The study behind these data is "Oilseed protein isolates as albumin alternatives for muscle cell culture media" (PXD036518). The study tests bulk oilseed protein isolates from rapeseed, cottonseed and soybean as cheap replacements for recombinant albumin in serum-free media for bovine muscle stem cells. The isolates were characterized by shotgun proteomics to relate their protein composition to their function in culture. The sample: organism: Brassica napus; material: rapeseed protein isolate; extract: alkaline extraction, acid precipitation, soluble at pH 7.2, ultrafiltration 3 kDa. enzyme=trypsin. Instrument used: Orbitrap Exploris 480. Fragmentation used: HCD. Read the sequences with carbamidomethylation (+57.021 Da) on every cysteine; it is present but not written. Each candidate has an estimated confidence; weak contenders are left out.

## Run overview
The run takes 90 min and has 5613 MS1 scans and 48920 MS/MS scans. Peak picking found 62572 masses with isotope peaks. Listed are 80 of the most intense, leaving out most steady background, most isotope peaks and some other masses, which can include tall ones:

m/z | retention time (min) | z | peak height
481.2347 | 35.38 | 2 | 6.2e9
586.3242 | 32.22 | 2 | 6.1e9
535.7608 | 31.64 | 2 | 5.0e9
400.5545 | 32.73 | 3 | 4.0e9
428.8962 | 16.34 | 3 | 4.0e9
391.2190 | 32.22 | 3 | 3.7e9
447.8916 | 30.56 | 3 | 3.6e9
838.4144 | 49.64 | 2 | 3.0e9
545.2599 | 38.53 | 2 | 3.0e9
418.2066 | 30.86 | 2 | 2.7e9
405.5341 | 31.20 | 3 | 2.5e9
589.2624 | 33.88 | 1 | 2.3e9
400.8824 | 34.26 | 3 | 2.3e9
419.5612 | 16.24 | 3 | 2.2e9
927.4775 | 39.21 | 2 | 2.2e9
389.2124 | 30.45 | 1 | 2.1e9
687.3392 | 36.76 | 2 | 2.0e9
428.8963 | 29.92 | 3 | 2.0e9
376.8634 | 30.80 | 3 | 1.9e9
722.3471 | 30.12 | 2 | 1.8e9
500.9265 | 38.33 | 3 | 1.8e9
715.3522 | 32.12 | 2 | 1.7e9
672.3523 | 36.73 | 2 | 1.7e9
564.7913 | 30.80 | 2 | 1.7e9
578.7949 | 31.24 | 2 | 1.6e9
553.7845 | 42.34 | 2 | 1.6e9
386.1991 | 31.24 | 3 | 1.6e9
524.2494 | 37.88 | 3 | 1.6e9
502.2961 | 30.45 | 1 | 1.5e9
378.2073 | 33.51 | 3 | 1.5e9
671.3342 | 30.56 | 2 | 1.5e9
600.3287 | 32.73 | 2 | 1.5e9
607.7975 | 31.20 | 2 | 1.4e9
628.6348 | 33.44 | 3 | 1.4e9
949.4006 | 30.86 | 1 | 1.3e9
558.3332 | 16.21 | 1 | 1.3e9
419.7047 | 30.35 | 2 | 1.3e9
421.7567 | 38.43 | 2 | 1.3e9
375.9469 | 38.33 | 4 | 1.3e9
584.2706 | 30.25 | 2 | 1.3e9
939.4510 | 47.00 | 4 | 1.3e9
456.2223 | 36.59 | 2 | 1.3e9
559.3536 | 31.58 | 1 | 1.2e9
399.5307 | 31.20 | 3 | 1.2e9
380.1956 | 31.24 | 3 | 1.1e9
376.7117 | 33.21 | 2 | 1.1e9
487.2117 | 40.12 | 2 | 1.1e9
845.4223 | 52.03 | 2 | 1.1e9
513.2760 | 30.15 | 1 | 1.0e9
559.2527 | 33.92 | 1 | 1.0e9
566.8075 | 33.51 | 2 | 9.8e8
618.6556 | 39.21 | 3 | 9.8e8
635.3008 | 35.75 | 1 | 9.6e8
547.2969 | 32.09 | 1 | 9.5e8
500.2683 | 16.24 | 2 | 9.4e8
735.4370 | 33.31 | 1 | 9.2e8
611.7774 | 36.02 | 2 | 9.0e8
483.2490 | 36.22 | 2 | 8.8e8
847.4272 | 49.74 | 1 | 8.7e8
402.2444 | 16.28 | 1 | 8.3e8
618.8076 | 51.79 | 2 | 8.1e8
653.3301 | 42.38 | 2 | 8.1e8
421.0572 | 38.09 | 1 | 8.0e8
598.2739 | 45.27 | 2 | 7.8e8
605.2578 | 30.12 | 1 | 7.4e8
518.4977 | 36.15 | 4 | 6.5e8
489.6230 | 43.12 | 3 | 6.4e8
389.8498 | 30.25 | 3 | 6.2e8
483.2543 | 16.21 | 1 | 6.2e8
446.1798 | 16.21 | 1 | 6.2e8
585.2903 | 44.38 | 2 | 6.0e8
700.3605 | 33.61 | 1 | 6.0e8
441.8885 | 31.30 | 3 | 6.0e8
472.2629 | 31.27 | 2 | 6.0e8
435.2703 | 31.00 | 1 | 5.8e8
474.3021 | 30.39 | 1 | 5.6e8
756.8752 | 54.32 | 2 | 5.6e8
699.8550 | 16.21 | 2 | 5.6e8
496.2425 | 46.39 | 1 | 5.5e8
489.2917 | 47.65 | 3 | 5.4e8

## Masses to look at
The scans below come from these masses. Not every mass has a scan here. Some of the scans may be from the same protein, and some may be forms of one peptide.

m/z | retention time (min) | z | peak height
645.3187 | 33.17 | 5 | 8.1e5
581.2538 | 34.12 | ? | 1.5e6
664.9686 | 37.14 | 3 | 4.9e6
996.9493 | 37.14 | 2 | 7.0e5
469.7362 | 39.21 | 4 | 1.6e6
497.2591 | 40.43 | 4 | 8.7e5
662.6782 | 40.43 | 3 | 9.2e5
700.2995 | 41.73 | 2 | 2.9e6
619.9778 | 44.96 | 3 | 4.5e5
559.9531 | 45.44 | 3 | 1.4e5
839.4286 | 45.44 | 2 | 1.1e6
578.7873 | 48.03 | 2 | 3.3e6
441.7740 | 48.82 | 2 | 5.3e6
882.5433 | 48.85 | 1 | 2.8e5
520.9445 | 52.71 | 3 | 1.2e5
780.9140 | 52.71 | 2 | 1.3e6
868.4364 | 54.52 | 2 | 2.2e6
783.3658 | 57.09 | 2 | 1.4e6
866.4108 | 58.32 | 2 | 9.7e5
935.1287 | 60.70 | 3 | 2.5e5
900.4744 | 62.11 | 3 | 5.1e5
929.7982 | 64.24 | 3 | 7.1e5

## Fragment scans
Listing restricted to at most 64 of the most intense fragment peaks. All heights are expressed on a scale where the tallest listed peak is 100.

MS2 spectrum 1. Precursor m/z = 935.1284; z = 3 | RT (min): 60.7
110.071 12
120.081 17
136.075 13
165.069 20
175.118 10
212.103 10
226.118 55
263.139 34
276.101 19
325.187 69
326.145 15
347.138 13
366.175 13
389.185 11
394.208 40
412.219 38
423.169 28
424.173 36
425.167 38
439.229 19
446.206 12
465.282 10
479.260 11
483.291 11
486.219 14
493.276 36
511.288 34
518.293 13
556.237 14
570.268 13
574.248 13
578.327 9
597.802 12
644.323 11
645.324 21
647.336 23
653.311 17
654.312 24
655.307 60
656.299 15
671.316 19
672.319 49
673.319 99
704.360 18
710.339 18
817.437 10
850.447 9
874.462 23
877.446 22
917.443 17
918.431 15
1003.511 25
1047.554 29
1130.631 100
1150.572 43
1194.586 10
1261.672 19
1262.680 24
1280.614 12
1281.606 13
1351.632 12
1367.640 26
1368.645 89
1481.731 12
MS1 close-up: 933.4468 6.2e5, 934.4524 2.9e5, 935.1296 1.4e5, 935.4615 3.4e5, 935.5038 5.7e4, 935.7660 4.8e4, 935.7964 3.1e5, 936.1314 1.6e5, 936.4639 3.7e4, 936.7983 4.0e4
Ions assigned: immonium H at 110.071 | immonium F at 120.081 | y1 at 175.118 | b3 at 366.175 | int(IM[Oxidation]Q) at 389.185 | b8^2+ at 439.229 | int(GIM[Oxidation]Q) at 446.206 | b4 at 479.260 | int(ENIE) at 486.219 | y4 at 518.293 | b5 at 578.327 | b11^2+ at 597.802 | y5 at 647.336 | b12-17^2+ at 653.311 | y7 at 874.462 | b8 at 877.446 | b9-17 at 917.443 | y8 at 1003.511 | b10 at 1047.554 | y9 at 1150.572 | b11 at 1194.586 | y10 at 1281.606 | y11-17 at 1351.632 | y11 at 1368.645 | y12 at 1481.731
Leading candidate: LDHLVNNAGIM[Oxidation]QISMFENIEEITR (confidence 99%)

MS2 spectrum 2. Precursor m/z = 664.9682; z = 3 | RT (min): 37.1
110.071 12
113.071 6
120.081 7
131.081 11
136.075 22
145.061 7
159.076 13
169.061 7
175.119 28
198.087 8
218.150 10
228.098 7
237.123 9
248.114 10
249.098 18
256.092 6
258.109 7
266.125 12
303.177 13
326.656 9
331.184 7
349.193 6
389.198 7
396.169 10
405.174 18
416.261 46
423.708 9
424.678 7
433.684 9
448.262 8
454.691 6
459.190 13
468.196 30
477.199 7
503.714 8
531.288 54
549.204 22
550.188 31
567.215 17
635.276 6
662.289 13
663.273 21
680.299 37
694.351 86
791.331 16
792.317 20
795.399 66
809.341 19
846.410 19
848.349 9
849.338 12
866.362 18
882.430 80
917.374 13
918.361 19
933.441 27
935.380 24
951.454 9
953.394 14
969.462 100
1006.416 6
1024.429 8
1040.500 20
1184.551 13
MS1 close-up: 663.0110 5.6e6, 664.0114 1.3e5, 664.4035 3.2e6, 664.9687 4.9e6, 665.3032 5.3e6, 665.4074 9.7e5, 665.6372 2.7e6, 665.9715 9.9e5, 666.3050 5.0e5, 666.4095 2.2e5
Ions assigned: immonium H at 110.071 | int(SA-28) at 131.081 | immonium Y at 136.075 | int(GS) at 145.061 | int(SA) at 159.076 | y1 at 175.119 | b3^2+ at 198.087 | b2-18 at 248.114 | b2-17 at 249.098 | b2 at 266.125 | y2 at 303.177 | y6-18^2+ at 389.198 | b7-18^2+ at 396.169 | b7^2+ at 405.174 | y3 at 416.261 | b8-18^2+ at 424.678 | b8^2+ at 433.684 | b9-18^2+ at 468.196 | b9^2+ at 477.199 | b10-18^2+ at 503.714 | y4 at 531.288 | b5-18 at 549.204 | b5-17 at 550.188 | b5 at 567.215 | b6-18 at 662.289 | b6-17 at 663.273 | b6 at 680.299 | y5 at 694.351 | b7-18 at 791.331 | b7-17 at 792.317 | y6 at 795.399 | b7 at 809.341 | b8-18 at 848.349 | b8-17 at 849.338 | b8 at 866.362 | y7 at 882.430 | b9-18 at 935.380 | y8-18 at 951.454 | b9 at 953.394 | y8 at 969.462 | b10-18 at 1006.416 | b10 at 1024.429 | y9 at 1040.500 | y11 at 1184.551
Leading candidate: QHEGDLEGSASSTYDLQR (confidence 99%)

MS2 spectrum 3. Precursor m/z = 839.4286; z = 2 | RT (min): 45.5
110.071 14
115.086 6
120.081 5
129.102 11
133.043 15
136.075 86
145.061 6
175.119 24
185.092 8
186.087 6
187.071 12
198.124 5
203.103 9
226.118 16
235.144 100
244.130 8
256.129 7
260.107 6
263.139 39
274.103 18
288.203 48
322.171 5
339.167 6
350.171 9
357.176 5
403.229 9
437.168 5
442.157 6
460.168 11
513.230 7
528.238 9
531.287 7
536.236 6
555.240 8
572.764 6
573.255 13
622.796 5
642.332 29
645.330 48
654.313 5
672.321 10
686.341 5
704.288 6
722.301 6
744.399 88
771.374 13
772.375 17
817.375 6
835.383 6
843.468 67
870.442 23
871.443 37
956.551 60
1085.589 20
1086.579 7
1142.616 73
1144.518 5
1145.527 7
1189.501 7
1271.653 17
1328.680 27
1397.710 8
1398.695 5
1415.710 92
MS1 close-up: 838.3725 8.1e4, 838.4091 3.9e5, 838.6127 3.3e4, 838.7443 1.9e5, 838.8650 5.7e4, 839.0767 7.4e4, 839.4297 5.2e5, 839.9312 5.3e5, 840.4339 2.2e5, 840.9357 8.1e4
Ions assigned: immonium Y at 136.075 | int(SG) at 145.061 | y1 at 175.119 | int(GE) at 187.071 | int(VSG-18) at 226.118 | a2 at 235.144 | int(VSG) at 244.130 | b2 at 263.139 | int(SGE) at 274.103 | y2 at 288.203 | b3 at 350.171 | int(QDI) at 357.176 | y3 at 403.229 | y4 at 531.287 | b5 at 536.236 | y5 at 645.330 | b7-18 at 704.288 | b7 at 722.301 | y6 at 744.399 | b8-18 at 817.375 | b8 at 835.383 | y7 at 843.468 | y8 at 956.551 | y9 at 1085.589 | y10 at 1142.616 | y11 at 1271.653 | y12 at 1328.680 | y13-18 at 1397.710 | y13-17 at 1398.695 | y13 at 1415.710
Leading candidate: YVSGEGELVVNQDIR (confidence 99%)

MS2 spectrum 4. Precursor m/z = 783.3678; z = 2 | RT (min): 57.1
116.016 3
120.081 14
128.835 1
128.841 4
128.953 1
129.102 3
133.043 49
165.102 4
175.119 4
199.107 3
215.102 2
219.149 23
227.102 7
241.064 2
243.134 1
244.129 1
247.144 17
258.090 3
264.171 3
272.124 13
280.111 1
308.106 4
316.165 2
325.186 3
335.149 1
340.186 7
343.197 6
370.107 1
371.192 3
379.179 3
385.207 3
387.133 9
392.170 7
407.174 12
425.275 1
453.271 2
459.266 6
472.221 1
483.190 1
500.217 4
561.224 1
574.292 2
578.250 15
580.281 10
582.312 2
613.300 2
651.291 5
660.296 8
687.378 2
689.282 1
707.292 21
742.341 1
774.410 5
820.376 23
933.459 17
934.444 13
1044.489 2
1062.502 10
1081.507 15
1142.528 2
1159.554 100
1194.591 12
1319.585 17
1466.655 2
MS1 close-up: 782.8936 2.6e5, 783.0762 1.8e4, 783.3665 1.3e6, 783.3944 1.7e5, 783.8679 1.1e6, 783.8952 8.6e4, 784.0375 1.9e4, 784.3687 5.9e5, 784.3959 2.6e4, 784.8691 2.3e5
Ions assigned: immonium F at 120.081 | immonium C(cam) at 133.043 | y1 at 175.119 | int(PE-28) at 199.107 | a2 at 219.149 | int(PE) at 227.102 | int(EL) at 243.134 | b2 at 247.144 | int(CP) at 258.090 | int(FC-28) at 280.111 | int(FC) at 308.106 | y2 at 335.149 | int(PEL) at 340.186 | a3 at 379.179 | int(CPE) at 387.133 | y3 at 392.170 | b3 at 407.174 | int(PELI) at 453.271 | int(CPEL) at 500.217 | y4-17 at 561.224 | y4 at 578.250 | y9^2+ at 580.281 | int(PELIE) at 582.312 | y10-18^2+ at 651.291 | y10^2+ at 660.296 | y5-18 at 689.282 | y5 at 707.292 | y6 at 820.376 | y7 at 933.459 | y8-18 at 1044.489 | y8 at 1062.502 | y9-17 at 1142.528 | y9 at 1159.554 | y10 at 1319.585 | y11 at 1466.655
Leading candidate: VFCPELIEWGCR (confidence 99%)

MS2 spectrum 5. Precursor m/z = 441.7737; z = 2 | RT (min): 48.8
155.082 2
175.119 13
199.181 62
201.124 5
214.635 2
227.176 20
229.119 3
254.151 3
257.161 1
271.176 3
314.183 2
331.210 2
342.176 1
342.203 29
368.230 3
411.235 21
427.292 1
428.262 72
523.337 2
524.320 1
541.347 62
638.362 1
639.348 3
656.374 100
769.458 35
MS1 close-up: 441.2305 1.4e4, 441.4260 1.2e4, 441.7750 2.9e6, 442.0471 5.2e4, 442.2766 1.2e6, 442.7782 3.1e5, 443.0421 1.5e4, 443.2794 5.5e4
Ions assigned: int(PG) at 155.082 | y1 at 175.119 | a2 at 199.181 | int(LD-28) at 201.124 | y4^2+ at 214.635 | b2 at 227.176 | int(LD) at 229.119 | int(PGV) at 254.151 | y2-17 at 257.161 | y5^2+ at 271.176 | y3-17 at 314.183 | y3 at 331.210 | b3 at 342.203 | y4-17 at 411.235 | y4 at 428.262 | y5-17 at 524.320 | y5 at 541.347 | y6-18 at 638.362 | y6-17 at 639.348 | y6 at 656.374 | y7 at 769.458
Leading candidate: ILDIPGVR (confidence 99%)

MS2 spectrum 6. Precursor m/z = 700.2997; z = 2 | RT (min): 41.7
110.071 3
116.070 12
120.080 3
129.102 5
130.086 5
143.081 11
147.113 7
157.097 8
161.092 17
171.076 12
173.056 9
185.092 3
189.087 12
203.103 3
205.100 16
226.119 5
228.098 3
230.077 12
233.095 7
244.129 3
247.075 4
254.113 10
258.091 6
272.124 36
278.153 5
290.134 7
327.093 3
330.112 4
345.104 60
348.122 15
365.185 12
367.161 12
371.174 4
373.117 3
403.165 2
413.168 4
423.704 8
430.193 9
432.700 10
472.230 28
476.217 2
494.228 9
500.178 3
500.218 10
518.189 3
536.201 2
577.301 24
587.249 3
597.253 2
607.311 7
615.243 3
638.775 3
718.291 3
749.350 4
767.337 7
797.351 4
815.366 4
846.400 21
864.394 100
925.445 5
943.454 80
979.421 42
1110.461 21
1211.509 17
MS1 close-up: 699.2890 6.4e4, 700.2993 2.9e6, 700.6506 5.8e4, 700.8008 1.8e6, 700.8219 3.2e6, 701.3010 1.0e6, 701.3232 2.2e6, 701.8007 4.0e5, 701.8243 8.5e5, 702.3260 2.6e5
Ions assigned: y1-18 at 129.102 | y1-17 at 130.086 | y1 at 147.113 | a2 at 161.092 | b2-18 at 171.076 | int(TT-18) at 185.092 | b2 at 189.087 | int(TT) at 203.103 | int(TM-28) at 205.100 | int(TM) at 233.095 | int(MD) at 247.075 | int(PC) at 258.091 | b3-18 at 272.124 | y2 at 278.153 | b3 at 290.134 | int(TMD-18) at 330.112 | int(TMD) at 348.122 | y3 at 365.185 | int(PCL) at 371.174 | int(DPC) at 373.117 | b4-18 at 403.165 | y7^2+ at 432.700 | y4-18 at 476.217 | y4 at 494.228 | int(PCLE) at 500.218 | b5-18 at 518.189 | b5 at 536.201 | int(PCLES) at 587.249 | y10-18^2+ at 597.253 | y5 at 607.311 | b6-18 at 615.243 | int(PCLESM) at 718.291 | y6 at 767.337 | y7 at 864.394 | y8 at 979.421 | y9 at 1110.461 | y10 at 1211.509
Leading candidate: STTMDPCLESMK (confidence 99%)
Probably mixed in: DGGDIPPGDPTTMK [z=2] - b2 at 173.056 | b3 at 230.077 | b4 at 345.104 | y5 at 577.301 | y7 at 749.350 | y8 at 846.400 | y9 at 943.454

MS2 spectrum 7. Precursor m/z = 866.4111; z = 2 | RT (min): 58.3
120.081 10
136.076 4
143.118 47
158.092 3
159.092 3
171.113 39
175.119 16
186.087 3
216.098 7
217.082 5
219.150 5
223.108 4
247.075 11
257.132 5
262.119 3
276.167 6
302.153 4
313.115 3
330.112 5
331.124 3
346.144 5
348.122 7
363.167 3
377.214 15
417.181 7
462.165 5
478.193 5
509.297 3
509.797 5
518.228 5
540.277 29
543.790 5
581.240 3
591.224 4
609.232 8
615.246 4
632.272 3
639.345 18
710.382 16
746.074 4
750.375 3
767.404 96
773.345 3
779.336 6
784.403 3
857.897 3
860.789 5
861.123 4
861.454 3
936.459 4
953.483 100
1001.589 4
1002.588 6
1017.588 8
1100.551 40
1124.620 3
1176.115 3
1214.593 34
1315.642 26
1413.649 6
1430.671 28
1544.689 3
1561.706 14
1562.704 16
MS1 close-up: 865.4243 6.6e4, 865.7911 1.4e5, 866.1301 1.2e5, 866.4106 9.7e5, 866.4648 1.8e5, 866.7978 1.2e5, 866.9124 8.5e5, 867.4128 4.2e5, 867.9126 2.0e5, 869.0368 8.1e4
Ions assigned: immonium F at 120.081 | immonium Y at 136.076 | a2 at 143.118 | y1-17 at 158.092 | immonium W at 159.092 | b2 at 171.113 | y1 at 175.119 | int(TN) at 216.098 | int(DT) at 217.082 | int(MD) at 247.075 | int(NF) at 262.119 | y2 at 276.167 | b3 at 302.153 | int(DTN-18) at 313.115 | int(MDT-18) at 330.112 | int(DTN) at 331.124 | int(VMD) at 346.144 | int(MDT) at 348.122 | int(TNF) at 363.167 | y3 at 377.214 | b4 at 417.181 | int(MDTN) at 462.165 | int(DTNF) at 478.193 | b5 at 518.228 | y4 at 540.277 | b6-17 at 615.246 | b6 at 632.272 | y5 at 639.345 | y6 at 710.382 | y7-17 at 750.375 | y7 at 767.404 | b7 at 779.336 | prec-17^2+ at 857.897 | y8-17 at 936.459 | y8 at 953.483 | y9 at 1100.551 | y10 at 1214.593 | y11 at 1315.642 | y12-17 at 1413.649 | y12 at 1430.671 | y13-17 at 1544.689 | y13 at 1561.706 | y13 isotope at 1562.704
Leading candidate: AVMDTNFWGAVYTTR (confidence 99%)

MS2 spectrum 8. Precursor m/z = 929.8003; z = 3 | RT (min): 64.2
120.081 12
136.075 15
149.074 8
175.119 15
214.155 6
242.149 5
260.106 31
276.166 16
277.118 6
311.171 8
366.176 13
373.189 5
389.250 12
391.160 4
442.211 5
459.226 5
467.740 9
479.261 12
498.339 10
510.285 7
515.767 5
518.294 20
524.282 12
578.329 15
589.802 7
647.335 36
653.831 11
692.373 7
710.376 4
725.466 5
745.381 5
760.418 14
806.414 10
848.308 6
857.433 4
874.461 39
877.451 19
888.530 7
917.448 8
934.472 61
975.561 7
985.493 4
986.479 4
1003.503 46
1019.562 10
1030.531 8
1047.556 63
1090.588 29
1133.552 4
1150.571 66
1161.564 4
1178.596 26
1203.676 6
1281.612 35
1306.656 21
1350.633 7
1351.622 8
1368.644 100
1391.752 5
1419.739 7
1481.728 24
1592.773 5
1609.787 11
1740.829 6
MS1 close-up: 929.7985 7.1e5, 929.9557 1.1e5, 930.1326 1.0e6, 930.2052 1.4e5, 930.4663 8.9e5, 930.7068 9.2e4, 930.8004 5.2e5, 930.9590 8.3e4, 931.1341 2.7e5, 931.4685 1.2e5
Relative to scan 1, this peptide measures about 15.98 Da lighter. Shared peaks include that scan's y4, y5, y7, y8, y9, y10, y11 and y12. Shifted by that mass, divided by the ion's charge: that scan's b11 to 1178.596, b11^2+ to 589.802.
Ions assigned: immonium F at 120.081 | y1 at 175.119 | int(QI-28) at 214.155 | int(QI) at 242.149 | int(MQ) at 260.106 | y2 at 276.166 | int(FE) at 277.118 | b3 at 366.176 | int(IMQ) at 373.189 | y3 at 389.250 | int(FEN) at 391.160 | b9-17^2+ at 459.226 | b9^2+ at 467.740 | b4 at 479.261 | b10-17^2+ at 515.767 | y4 at 518.294 | b10^2+ at 524.282 | b5 at 578.329 | b11^2+ at 589.802 | y5 at 647.335 | b12^2+ at 653.831 | b6 at 692.373 | b13^2+ at 710.376 | b14-17^2+ at 745.381 | y6 at 760.418 | b7 at 806.414 | y7-17 at 857.433 | y7 at 874.461 | b8 at 877.451 | b9-17 at 917.448 | b9 at 934.472 | y8-18 at 985.493 | y8-17 at 986.479 | y8 at 1003.503 | a10 at 1019.562 | b10-17 at 1030.531 | b10 at 1047.556 | y9-17 at 1133.552 | y9 at 1150.571 | b11-17 at 1161.564 | b11 at 1178.596 | y10 at 1281.612 | b12 at 1306.656 | y11-18 at 1350.633 | y11-17 at 1351.622 | y11 at 1368.644 | a13 at 1391.752 | b13 at 1419.739 | y12 at 1481.728 | y13-17 at 1592.773 | y13 at 1609.787 | y14 at 1740.829
Leading candidate: LDHLVNNAGIMQISMFENIEEITR (confidence 99%)
Probably mixed in: CTENLDDPSSADVYKPSLGYISTLNSYNLPILR [z=4] - y4 at 498.339 | y6 at 725.466 | b7 at 848.308 | y7 at 888.530 | y8 at 975.561

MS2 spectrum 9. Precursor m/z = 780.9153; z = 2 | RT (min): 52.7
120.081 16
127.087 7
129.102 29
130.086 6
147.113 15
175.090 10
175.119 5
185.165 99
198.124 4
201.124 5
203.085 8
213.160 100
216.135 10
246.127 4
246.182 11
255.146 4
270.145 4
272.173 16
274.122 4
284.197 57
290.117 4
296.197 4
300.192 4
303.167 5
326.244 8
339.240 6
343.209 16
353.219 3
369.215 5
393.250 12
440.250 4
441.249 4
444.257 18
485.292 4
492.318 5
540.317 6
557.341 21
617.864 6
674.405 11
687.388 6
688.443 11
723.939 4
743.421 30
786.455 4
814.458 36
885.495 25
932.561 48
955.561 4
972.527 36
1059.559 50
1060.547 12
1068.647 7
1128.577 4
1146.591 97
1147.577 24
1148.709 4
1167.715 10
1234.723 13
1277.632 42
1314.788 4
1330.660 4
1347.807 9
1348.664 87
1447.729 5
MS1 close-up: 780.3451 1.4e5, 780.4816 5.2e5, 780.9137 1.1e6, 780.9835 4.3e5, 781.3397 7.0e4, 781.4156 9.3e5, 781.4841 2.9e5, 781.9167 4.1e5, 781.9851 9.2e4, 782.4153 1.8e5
Ions assigned: int(AM-28) at 175.090 | y1 at 175.119 | a2 at 185.165 | int(AM) at 203.085 | b2 at 213.160 | y2-17 at 255.146 | int(TAP) at 270.145 | y2 at 272.173 | b3 at 284.197 | int(AMS) at 290.117 | y3 at 343.209 | y4 at 444.257 | y5-17 at 540.317 | y5 at 557.341 | y6 at 743.421 | y7 at 814.458 | y8 at 885.495 | y9 at 972.527 | y10 at 1059.559 | y11-18 at 1128.577 | y11 at 1146.591 | y12 at 1277.632 | y13-18 at 1330.660 | y13 at 1348.664 | y14 at 1447.729
Leading candidate: IVAMSSSAAWLTAPR (confidence 99%)
Probably mixed in: LVLSSKPFPVVFVK [z=2] - y1 at 147.113 | y2 at 246.182 | b3 at 326.244 | y3 at 393.250 | y4 at 492.318 | y6 at 688.443 | y8 at 932.561 | b10 at 1068.647 | b11 at 1167.715 | y11 at 1234.723 | b12 at 1314.788 | y12 at 1347.807

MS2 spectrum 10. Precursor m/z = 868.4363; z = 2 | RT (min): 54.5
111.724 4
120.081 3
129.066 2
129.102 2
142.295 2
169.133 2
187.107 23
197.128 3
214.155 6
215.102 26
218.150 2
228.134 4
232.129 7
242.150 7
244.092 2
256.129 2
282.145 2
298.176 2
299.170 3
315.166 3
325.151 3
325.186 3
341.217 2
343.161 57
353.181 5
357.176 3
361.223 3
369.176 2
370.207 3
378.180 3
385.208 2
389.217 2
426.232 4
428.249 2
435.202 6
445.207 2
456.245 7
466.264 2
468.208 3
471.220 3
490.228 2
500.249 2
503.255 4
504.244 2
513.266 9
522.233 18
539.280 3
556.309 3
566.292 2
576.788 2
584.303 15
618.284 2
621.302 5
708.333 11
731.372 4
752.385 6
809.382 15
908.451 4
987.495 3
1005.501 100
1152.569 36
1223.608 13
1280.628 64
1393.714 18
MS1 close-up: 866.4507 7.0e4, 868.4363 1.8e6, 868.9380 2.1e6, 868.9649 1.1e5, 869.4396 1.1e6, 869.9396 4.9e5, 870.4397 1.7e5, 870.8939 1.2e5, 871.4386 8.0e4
Ions assigned: immonium F at 120.081 | int(GA) at 129.066 | y1-18 at 129.102 | int(PV-28) at 169.133 | a2 at 187.107 | int(PV) at 197.128 | int(QI-28) at 214.155 | b2 at 215.102 | y2 at 218.150 | int(VQ) at 228.134 | int(QI) at 242.150 | int(PVT) at 298.176 | int(QIG) at 299.170 | a3 at 315.166 | b3-18 at 325.151 | int(VQI) at 341.217 | b3 at 343.161 | int(QIGA) at 370.207 | y3 at 378.180 | int(PVTS) at 385.208 | int(IGAF) at 389.217 | a4 at 428.249 | y4 at 435.202 | b4 at 456.245 | y10^2+ at 503.255 | b5 at 513.266 | y5 at 522.233 | a6 at 556.309 | b6-18 at 566.292 | y11^2+ at 576.788 | b6 at 584.303 | y6 at 621.302 | y7 at 708.333 | b7 at 731.372 | y15-18^2+ at 752.385 | y8 at 809.382 | y9 at 908.451 | y10-18 at 987.495 | y10 at 1005.501 | y11 at 1152.569 | y12 at 1223.608 | y13 at 1280.628 | y14 at 1393.714
Leading candidate: DVQIGAFPVTSVSGCAK (confidence 99%)

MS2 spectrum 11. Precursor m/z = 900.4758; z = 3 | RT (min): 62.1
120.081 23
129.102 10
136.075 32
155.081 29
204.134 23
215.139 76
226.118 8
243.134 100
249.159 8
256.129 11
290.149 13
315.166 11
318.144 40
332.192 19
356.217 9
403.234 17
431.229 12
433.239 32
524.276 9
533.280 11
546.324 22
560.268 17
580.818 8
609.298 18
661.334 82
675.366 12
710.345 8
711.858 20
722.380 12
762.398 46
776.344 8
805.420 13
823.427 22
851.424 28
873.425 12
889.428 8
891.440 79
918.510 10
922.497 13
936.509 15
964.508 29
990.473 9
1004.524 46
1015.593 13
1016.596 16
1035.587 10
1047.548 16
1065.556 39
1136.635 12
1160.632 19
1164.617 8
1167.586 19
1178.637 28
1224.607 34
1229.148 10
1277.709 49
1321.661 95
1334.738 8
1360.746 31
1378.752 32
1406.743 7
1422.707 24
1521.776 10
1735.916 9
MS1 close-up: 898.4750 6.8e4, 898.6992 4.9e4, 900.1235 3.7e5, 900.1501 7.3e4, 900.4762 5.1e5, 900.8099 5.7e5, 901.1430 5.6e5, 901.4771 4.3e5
Ions assigned: y1-18 at 129.102 | immonium Y at 136.075 | int(PG) at 155.081 | y2 at 204.134 | a2 at 215.139 | b2 at 243.134 | int(TPG) at 256.129 | y3-17 at 315.166 | int(PGY) at 318.144 | y3 at 332.192 | b3 at 356.217 | int(PGYI) at 431.229 | y4 at 433.239 | b10-18^2+ at 524.276 | b10^2+ at 533.280 | y5 at 546.324 | int(PGYIE) at 560.268 | b11-18^2+ at 580.818 | y12^2+ at 661.334 | y6 at 675.366 | y13^2+ at 711.858 | y7 at 762.398 | a8 at 823.427 | b8 at 851.424 | y8-18 at 873.425 | y8 at 891.440 | a9 at 936.509 | b9 at 964.508 | y9 at 1004.524 | b10-18 at 1047.548 | b10 at 1065.556 | b11-18 at 1160.632 | y10 at 1167.586 | b11 at 1178.637 | y11 at 1224.607 | y23^2+ at 1229.148 | b12 at 1277.709 | y12 at 1321.661 | b13-18 at 1360.746 | b13 at 1378.752 | y13 at 1422.707 | y14 at 1521.776 | y16 at 1735.916
Leading candidate: IELGSDVHITIVTPGYIESELTQGK (confidence 99%)

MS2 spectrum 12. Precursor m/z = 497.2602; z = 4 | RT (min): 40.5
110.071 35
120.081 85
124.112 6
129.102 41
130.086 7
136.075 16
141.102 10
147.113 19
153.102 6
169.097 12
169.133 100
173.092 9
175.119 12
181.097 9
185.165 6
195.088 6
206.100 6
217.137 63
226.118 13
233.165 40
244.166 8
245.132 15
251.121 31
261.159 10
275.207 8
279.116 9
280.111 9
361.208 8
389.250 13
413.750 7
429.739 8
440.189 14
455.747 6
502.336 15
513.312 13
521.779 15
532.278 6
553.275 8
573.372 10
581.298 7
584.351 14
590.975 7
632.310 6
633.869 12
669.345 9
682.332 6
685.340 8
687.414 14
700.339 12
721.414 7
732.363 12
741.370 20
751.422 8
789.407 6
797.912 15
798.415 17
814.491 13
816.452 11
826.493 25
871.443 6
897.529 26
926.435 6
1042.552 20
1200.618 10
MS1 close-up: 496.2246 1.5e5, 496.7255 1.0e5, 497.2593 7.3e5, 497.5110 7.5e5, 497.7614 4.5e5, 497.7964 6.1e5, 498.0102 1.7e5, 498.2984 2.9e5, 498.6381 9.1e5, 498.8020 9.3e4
Ions assigned: immonium H at 110.071 | immonium F at 120.081 | y1-18 at 129.102 | y1-17 at 130.086 | y1 at 147.113 | int(GH) at 195.088 | a2 at 217.137 | int(FL-28) at 233.165 | b2 at 245.132 | int(MF-28) at 251.121 | int(FL) at 261.159 | y2 at 275.207 | int(MF) at 279.116 | y3 at 389.250 | y4 at 502.336 | y9^2+ at 521.779 | y15^3+ at 532.278 | y5 at 573.372 | y16^3+ at 581.298 | y12^2+ at 669.345 | y6 at 687.414 | y14-18^2+ at 732.363 | y14^2+ at 741.370 | y15-17^2+ at 789.407 | y15^2+ at 797.912 | y15^2+ isotope at 798.415 | y7 at 816.452 | y16^2+ at 871.443 | y9 at 1042.552 | y11 at 1200.618
Leading candidate: LMFLSGHGTPEENALNKK (confidence 99%)

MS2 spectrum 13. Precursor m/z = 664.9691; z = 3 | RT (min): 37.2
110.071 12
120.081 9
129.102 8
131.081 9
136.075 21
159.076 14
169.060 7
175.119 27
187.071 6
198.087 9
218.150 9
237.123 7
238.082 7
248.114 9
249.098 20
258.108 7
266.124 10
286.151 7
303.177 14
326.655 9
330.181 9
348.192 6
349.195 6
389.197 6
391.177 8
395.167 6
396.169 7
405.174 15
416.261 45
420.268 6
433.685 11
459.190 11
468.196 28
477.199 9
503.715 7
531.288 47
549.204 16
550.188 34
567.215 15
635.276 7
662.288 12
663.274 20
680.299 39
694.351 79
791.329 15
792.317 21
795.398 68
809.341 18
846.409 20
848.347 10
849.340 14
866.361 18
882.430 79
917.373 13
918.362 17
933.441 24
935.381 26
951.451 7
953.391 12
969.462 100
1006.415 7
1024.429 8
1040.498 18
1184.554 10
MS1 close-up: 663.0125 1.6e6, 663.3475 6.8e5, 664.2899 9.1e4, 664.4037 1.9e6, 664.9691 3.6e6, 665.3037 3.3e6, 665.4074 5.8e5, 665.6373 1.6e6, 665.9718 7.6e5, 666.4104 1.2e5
Same precursor as scan 2 and at about the same time. Shared peaks include scan 2's y3, y4, y5, y6, y7, y8, y9 and y11.
Ions assigned: immonium H at 110.071 | int(SA-28) at 131.081 | immonium Y at 136.075 | int(SA) at 159.076 | int(EG-18) at 169.060 | y1 at 175.119 | int(EG) at 187.071 | b3^2+ at 198.087 | b2-18 at 248.114 | b2-17 at 249.098 | b2 at 266.124 | y2-17 at 286.151 | y2 at 303.177 | y6-18^2+ at 389.197 | b3 at 395.167 | b7-18^2+ at 396.169 | b7^2+ at 405.174 | y3 at 416.261 | b8^2+ at 433.685 | b9-18^2+ at 468.196 | b9^2+ at 477.199 | b10-18^2+ at 503.715 | y4 at 531.288 | b5-18 at 549.204 | b5-17 at 550.188 | b5 at 567.215 | b6-18 at 662.288 | b6-17 at 663.274 | b6 at 680.299 | y5 at 694.351 | b7-18 at 791.329 | b7-17 at 792.317 | y6 at 795.398 | b7 at 809.341 | b8-18 at 848.347 | b8-17 at 849.340 | b8 at 866.361 | y7 at 882.430 | b9-18 at 935.381 | y8-18 at 951.451 | b9 at 953.391 | y8 at 969.462 | b10-18 at 1006.415 | b10 at 1024.429 | y9 at 1040.498 | y11 at 1184.554
Leading candidate: QHEGDLEGSASSTYDLQR (confidence 99%)

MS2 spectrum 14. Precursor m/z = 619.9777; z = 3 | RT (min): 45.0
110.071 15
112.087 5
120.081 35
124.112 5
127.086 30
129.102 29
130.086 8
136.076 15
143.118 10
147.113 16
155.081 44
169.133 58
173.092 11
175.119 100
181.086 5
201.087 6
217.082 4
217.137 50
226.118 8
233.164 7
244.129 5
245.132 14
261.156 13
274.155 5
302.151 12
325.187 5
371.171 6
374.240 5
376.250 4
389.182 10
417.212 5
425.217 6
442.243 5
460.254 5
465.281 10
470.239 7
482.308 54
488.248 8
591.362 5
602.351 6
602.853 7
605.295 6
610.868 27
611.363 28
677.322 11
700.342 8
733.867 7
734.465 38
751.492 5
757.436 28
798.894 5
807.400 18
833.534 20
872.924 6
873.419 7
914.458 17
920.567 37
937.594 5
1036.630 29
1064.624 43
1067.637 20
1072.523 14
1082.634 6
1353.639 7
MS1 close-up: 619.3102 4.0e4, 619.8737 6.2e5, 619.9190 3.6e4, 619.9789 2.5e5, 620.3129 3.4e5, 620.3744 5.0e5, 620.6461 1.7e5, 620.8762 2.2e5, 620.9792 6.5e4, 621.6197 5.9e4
Relative to scan 12, this peptide measures about 128.10 Da lighter. The peaks in common include scan 12's b2 and y1. Moved by the same mass, divided by the ion's charge: scan 12's y3 to 261.156 (y2 here), y4 to 374.240 (y3 here), y9 to 914.458 (y8 here), y11 to 1072.523 (y10 here), y12^2+ to 605.295 (y11^2+ here).
Ions assigned: immonium H at 110.071 | immonium F at 120.081 | y1-18 at 129.102 | y1-17 at 130.086 | y1 at 147.113 | a2 at 217.137 | y2-17 at 244.129 | b2 at 245.132 | y2 at 261.156 | y3 at 374.240 | y11^2+ at 605.295 | y13^2+ at 677.322 | y14^2+ at 733.867 | y15^2+ at 807.400 | y16^2+ at 872.924 | y16^2+ isotope at 873.419 | y8 at 914.458 | y10 at 1072.523 | y13 at 1353.639
Leading candidate: LMFLSGHGTPEENALNK (confidence 99%)

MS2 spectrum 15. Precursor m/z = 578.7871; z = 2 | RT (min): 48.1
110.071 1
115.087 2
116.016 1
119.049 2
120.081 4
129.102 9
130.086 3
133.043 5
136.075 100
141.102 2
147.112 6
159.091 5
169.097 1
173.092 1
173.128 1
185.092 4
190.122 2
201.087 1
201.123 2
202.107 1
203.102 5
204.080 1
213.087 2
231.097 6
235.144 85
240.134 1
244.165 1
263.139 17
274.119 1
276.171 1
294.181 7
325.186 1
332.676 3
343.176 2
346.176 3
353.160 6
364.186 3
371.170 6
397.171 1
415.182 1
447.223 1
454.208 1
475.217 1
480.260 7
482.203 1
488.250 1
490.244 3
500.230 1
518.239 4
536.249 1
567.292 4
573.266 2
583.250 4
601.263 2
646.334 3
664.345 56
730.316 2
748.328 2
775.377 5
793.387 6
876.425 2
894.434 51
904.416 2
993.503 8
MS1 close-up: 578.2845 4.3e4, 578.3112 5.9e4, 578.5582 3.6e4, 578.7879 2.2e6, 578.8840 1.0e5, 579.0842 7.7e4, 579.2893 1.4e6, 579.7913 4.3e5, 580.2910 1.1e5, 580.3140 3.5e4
Ions assigned: immonium F at 120.081 | y1-18 at 129.102 | y1-17 at 130.086 | immonium Y at 136.075 | y1 at 147.112 | immonium W at 159.091 | int(VT-28) at 173.128 | int(PS) at 185.092 | int(VT) at 201.123 | int(TE-28) at 203.102 | int(TE-18) at 213.087 | int(TE) at 231.097 | a2 at 235.144 | b2 at 263.139 | int(SW) at 274.119 | y2-18 at 276.171 | y2 at 294.181 | y5^2+ at 332.676 | b3-18 at 346.176 | int(PSW-18) at 353.160 | b3 at 364.186 | int(PSW) at 371.170 | int(TEPS) at 415.182 | b4-18 at 475.217 | y3 at 480.260 | y8-18^2+ at 488.250 | int(PSWF) at 518.239 | y4 at 567.292 | y5-18 at 646.334 | y5 at 664.345 | y6-18 at 775.377 | y6 at 793.387 | y7-18 at 876.425 | y7 at 894.434 | y8 at 993.503
Leading candidate: YVTEPSWFK (confidence 99%)

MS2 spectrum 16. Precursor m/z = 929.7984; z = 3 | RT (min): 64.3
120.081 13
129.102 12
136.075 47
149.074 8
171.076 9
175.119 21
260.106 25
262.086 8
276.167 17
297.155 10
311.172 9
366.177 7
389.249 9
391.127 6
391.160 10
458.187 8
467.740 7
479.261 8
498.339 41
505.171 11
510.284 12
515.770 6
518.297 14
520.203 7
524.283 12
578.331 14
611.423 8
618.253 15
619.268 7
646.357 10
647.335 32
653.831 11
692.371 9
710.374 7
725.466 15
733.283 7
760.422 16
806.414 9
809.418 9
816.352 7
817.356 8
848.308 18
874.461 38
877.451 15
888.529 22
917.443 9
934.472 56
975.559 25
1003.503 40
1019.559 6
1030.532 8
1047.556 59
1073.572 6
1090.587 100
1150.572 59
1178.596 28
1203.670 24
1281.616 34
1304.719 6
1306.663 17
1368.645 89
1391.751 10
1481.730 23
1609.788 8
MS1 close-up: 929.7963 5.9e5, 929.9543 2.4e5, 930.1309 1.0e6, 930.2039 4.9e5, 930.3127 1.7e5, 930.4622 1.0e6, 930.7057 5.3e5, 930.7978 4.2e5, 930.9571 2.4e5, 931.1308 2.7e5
Same precursor as scan 8 and at about the same time. Shared peaks include scan 8's y6, y7, y8, y9, y10, y11, y12 and y13.
Ions assigned: immonium F at 120.081 | y1 at 175.119 | int(MQ) at 260.106 | y2 at 276.167 | b3 at 366.177 | y3 at 389.249 | int(FEN) at 391.160 | b9^2+ at 467.740 | b4 at 479.261 | b10-17^2+ at 515.770 | y4 at 518.297 | b10^2+ at 524.283 | b5 at 578.331 | y5 at 647.335 | b12^2+ at 653.831 | b6 at 692.371 | b13^2+ at 710.374 | y6 at 760.422 | b7 at 806.414 | y7 at 874.461 | b8 at 877.451 | b9-17 at 917.443 | b9 at 934.472 | y8 at 1003.503 | a10 at 1019.559 | b10-17 at 1030.532 | b10 at 1047.556 | y9 at 1150.572 | b11 at 1178.596 | y10 at 1281.616 | b12 at 1306.663 | y11 at 1368.645 | y12 at 1481.730 | y13 at 1609.788
Leading candidate: LDHLVNNAGIMQISMFENIEEITR (confidence 99%)
Probably mixed in: CTENLDDPSSADVYKPSLGYISTLNSYNLPILR [z=4] - b2 at 262.086 | b3 at 391.127 | y4 at 498.339 | b4 at 505.171 | y5 at 611.423 | b5 at 618.253 | y6 at 725.466 | b6 at 733.283 | b7 at 848.308 | y7 at 888.529 | y8 at 975.559

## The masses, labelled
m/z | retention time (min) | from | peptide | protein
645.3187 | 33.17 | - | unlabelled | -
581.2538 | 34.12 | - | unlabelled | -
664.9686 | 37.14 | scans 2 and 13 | QHEGDLEGSASSTYDLQR | a variant or close relative of 2-methoxy-6-polyprenyl-1,4-benzoquinol methylase, mitochondrial (A0ABQ7XV68)
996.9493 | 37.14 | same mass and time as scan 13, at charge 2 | QHEGDLEGSASSTYDLQR | a variant or close relative of 2-methoxy-6-polyprenyl-1,4-benzoquinol methylase, mitochondrial (A0ABQ7XV68)
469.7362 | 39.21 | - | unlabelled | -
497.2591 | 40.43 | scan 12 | LMFLSGHGTPEENALNKK | BnaA02g11570D protein (A0A078FVB8)
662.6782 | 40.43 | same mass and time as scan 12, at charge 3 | LMFLSGHGTPEENALNKK | BnaA02g11570D protein (A0A078FVB8)
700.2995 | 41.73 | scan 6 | STTMDPCLESMK | superoxide dismutase (A0ABQ7YAF3)
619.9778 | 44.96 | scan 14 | LMFLSGHGTPEENALNK | BnaA02g11570D protein (A0A078FVB8)
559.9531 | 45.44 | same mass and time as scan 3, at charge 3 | YVSGEGELVVNQDIR | BnaA02g11570D protein (A0A078FVB8)
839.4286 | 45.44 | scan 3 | YVSGEGELVVNQDIR | BnaA02g11570D protein (A0A078FVB8)
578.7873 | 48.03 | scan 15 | YVTEPSWFK | BnaA02g11570D protein (A0A078FVB8)
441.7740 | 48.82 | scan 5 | ILDIPGVR | BnaA02g11570D protein (A0A078FVB8)
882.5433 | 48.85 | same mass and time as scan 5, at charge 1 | ILDIPGVR | BnaA02g11570D protein (A0A078FVB8)
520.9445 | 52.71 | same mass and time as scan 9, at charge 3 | IVAMSSSAAWLTAPR | BnaA02g11570D protein (A0A078FVB8)
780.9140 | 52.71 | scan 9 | IVAMSSSAAWLTAPR | BnaA02g11570D protein (A0A078FVB8)
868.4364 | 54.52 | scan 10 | DVQIGAFPVTSVSGCAK | BnaA02g11570D protein (A0A078FVB8)
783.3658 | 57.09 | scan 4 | VFCPELIEWGCR | BnaA02g11570D protein (A0A078FVB8)
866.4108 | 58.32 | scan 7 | AVMDTNFWGAVYTTR | BnaA02g11570D protein (A0A078FVB8)
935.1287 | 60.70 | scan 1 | LDHLVNNAGIM[Oxidation]QISMFENIEEITR | BnaA02g11570D protein (A0A078FVB8)
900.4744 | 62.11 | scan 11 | IELGSDVHITIVTPGYIESELTQGK | BnaA02g11570D protein (A0A078FVB8)
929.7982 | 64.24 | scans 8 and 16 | LDHLVNNAGIMQISMFENIEEITR | BnaA02g11570D protein (A0A078FVB8)

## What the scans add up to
- Scans 1, 3, 4, 5, 7, 8, 9, 10, 11, 12, 14, 15 and 16: 11 peptides of BnaA02g11570D protein (BnaA02g11570D, A0A078FVB8). These scans cover residues 126-149, 152-166, 179-193, 213-269, 281-289 and 296-333 of its 349 residues.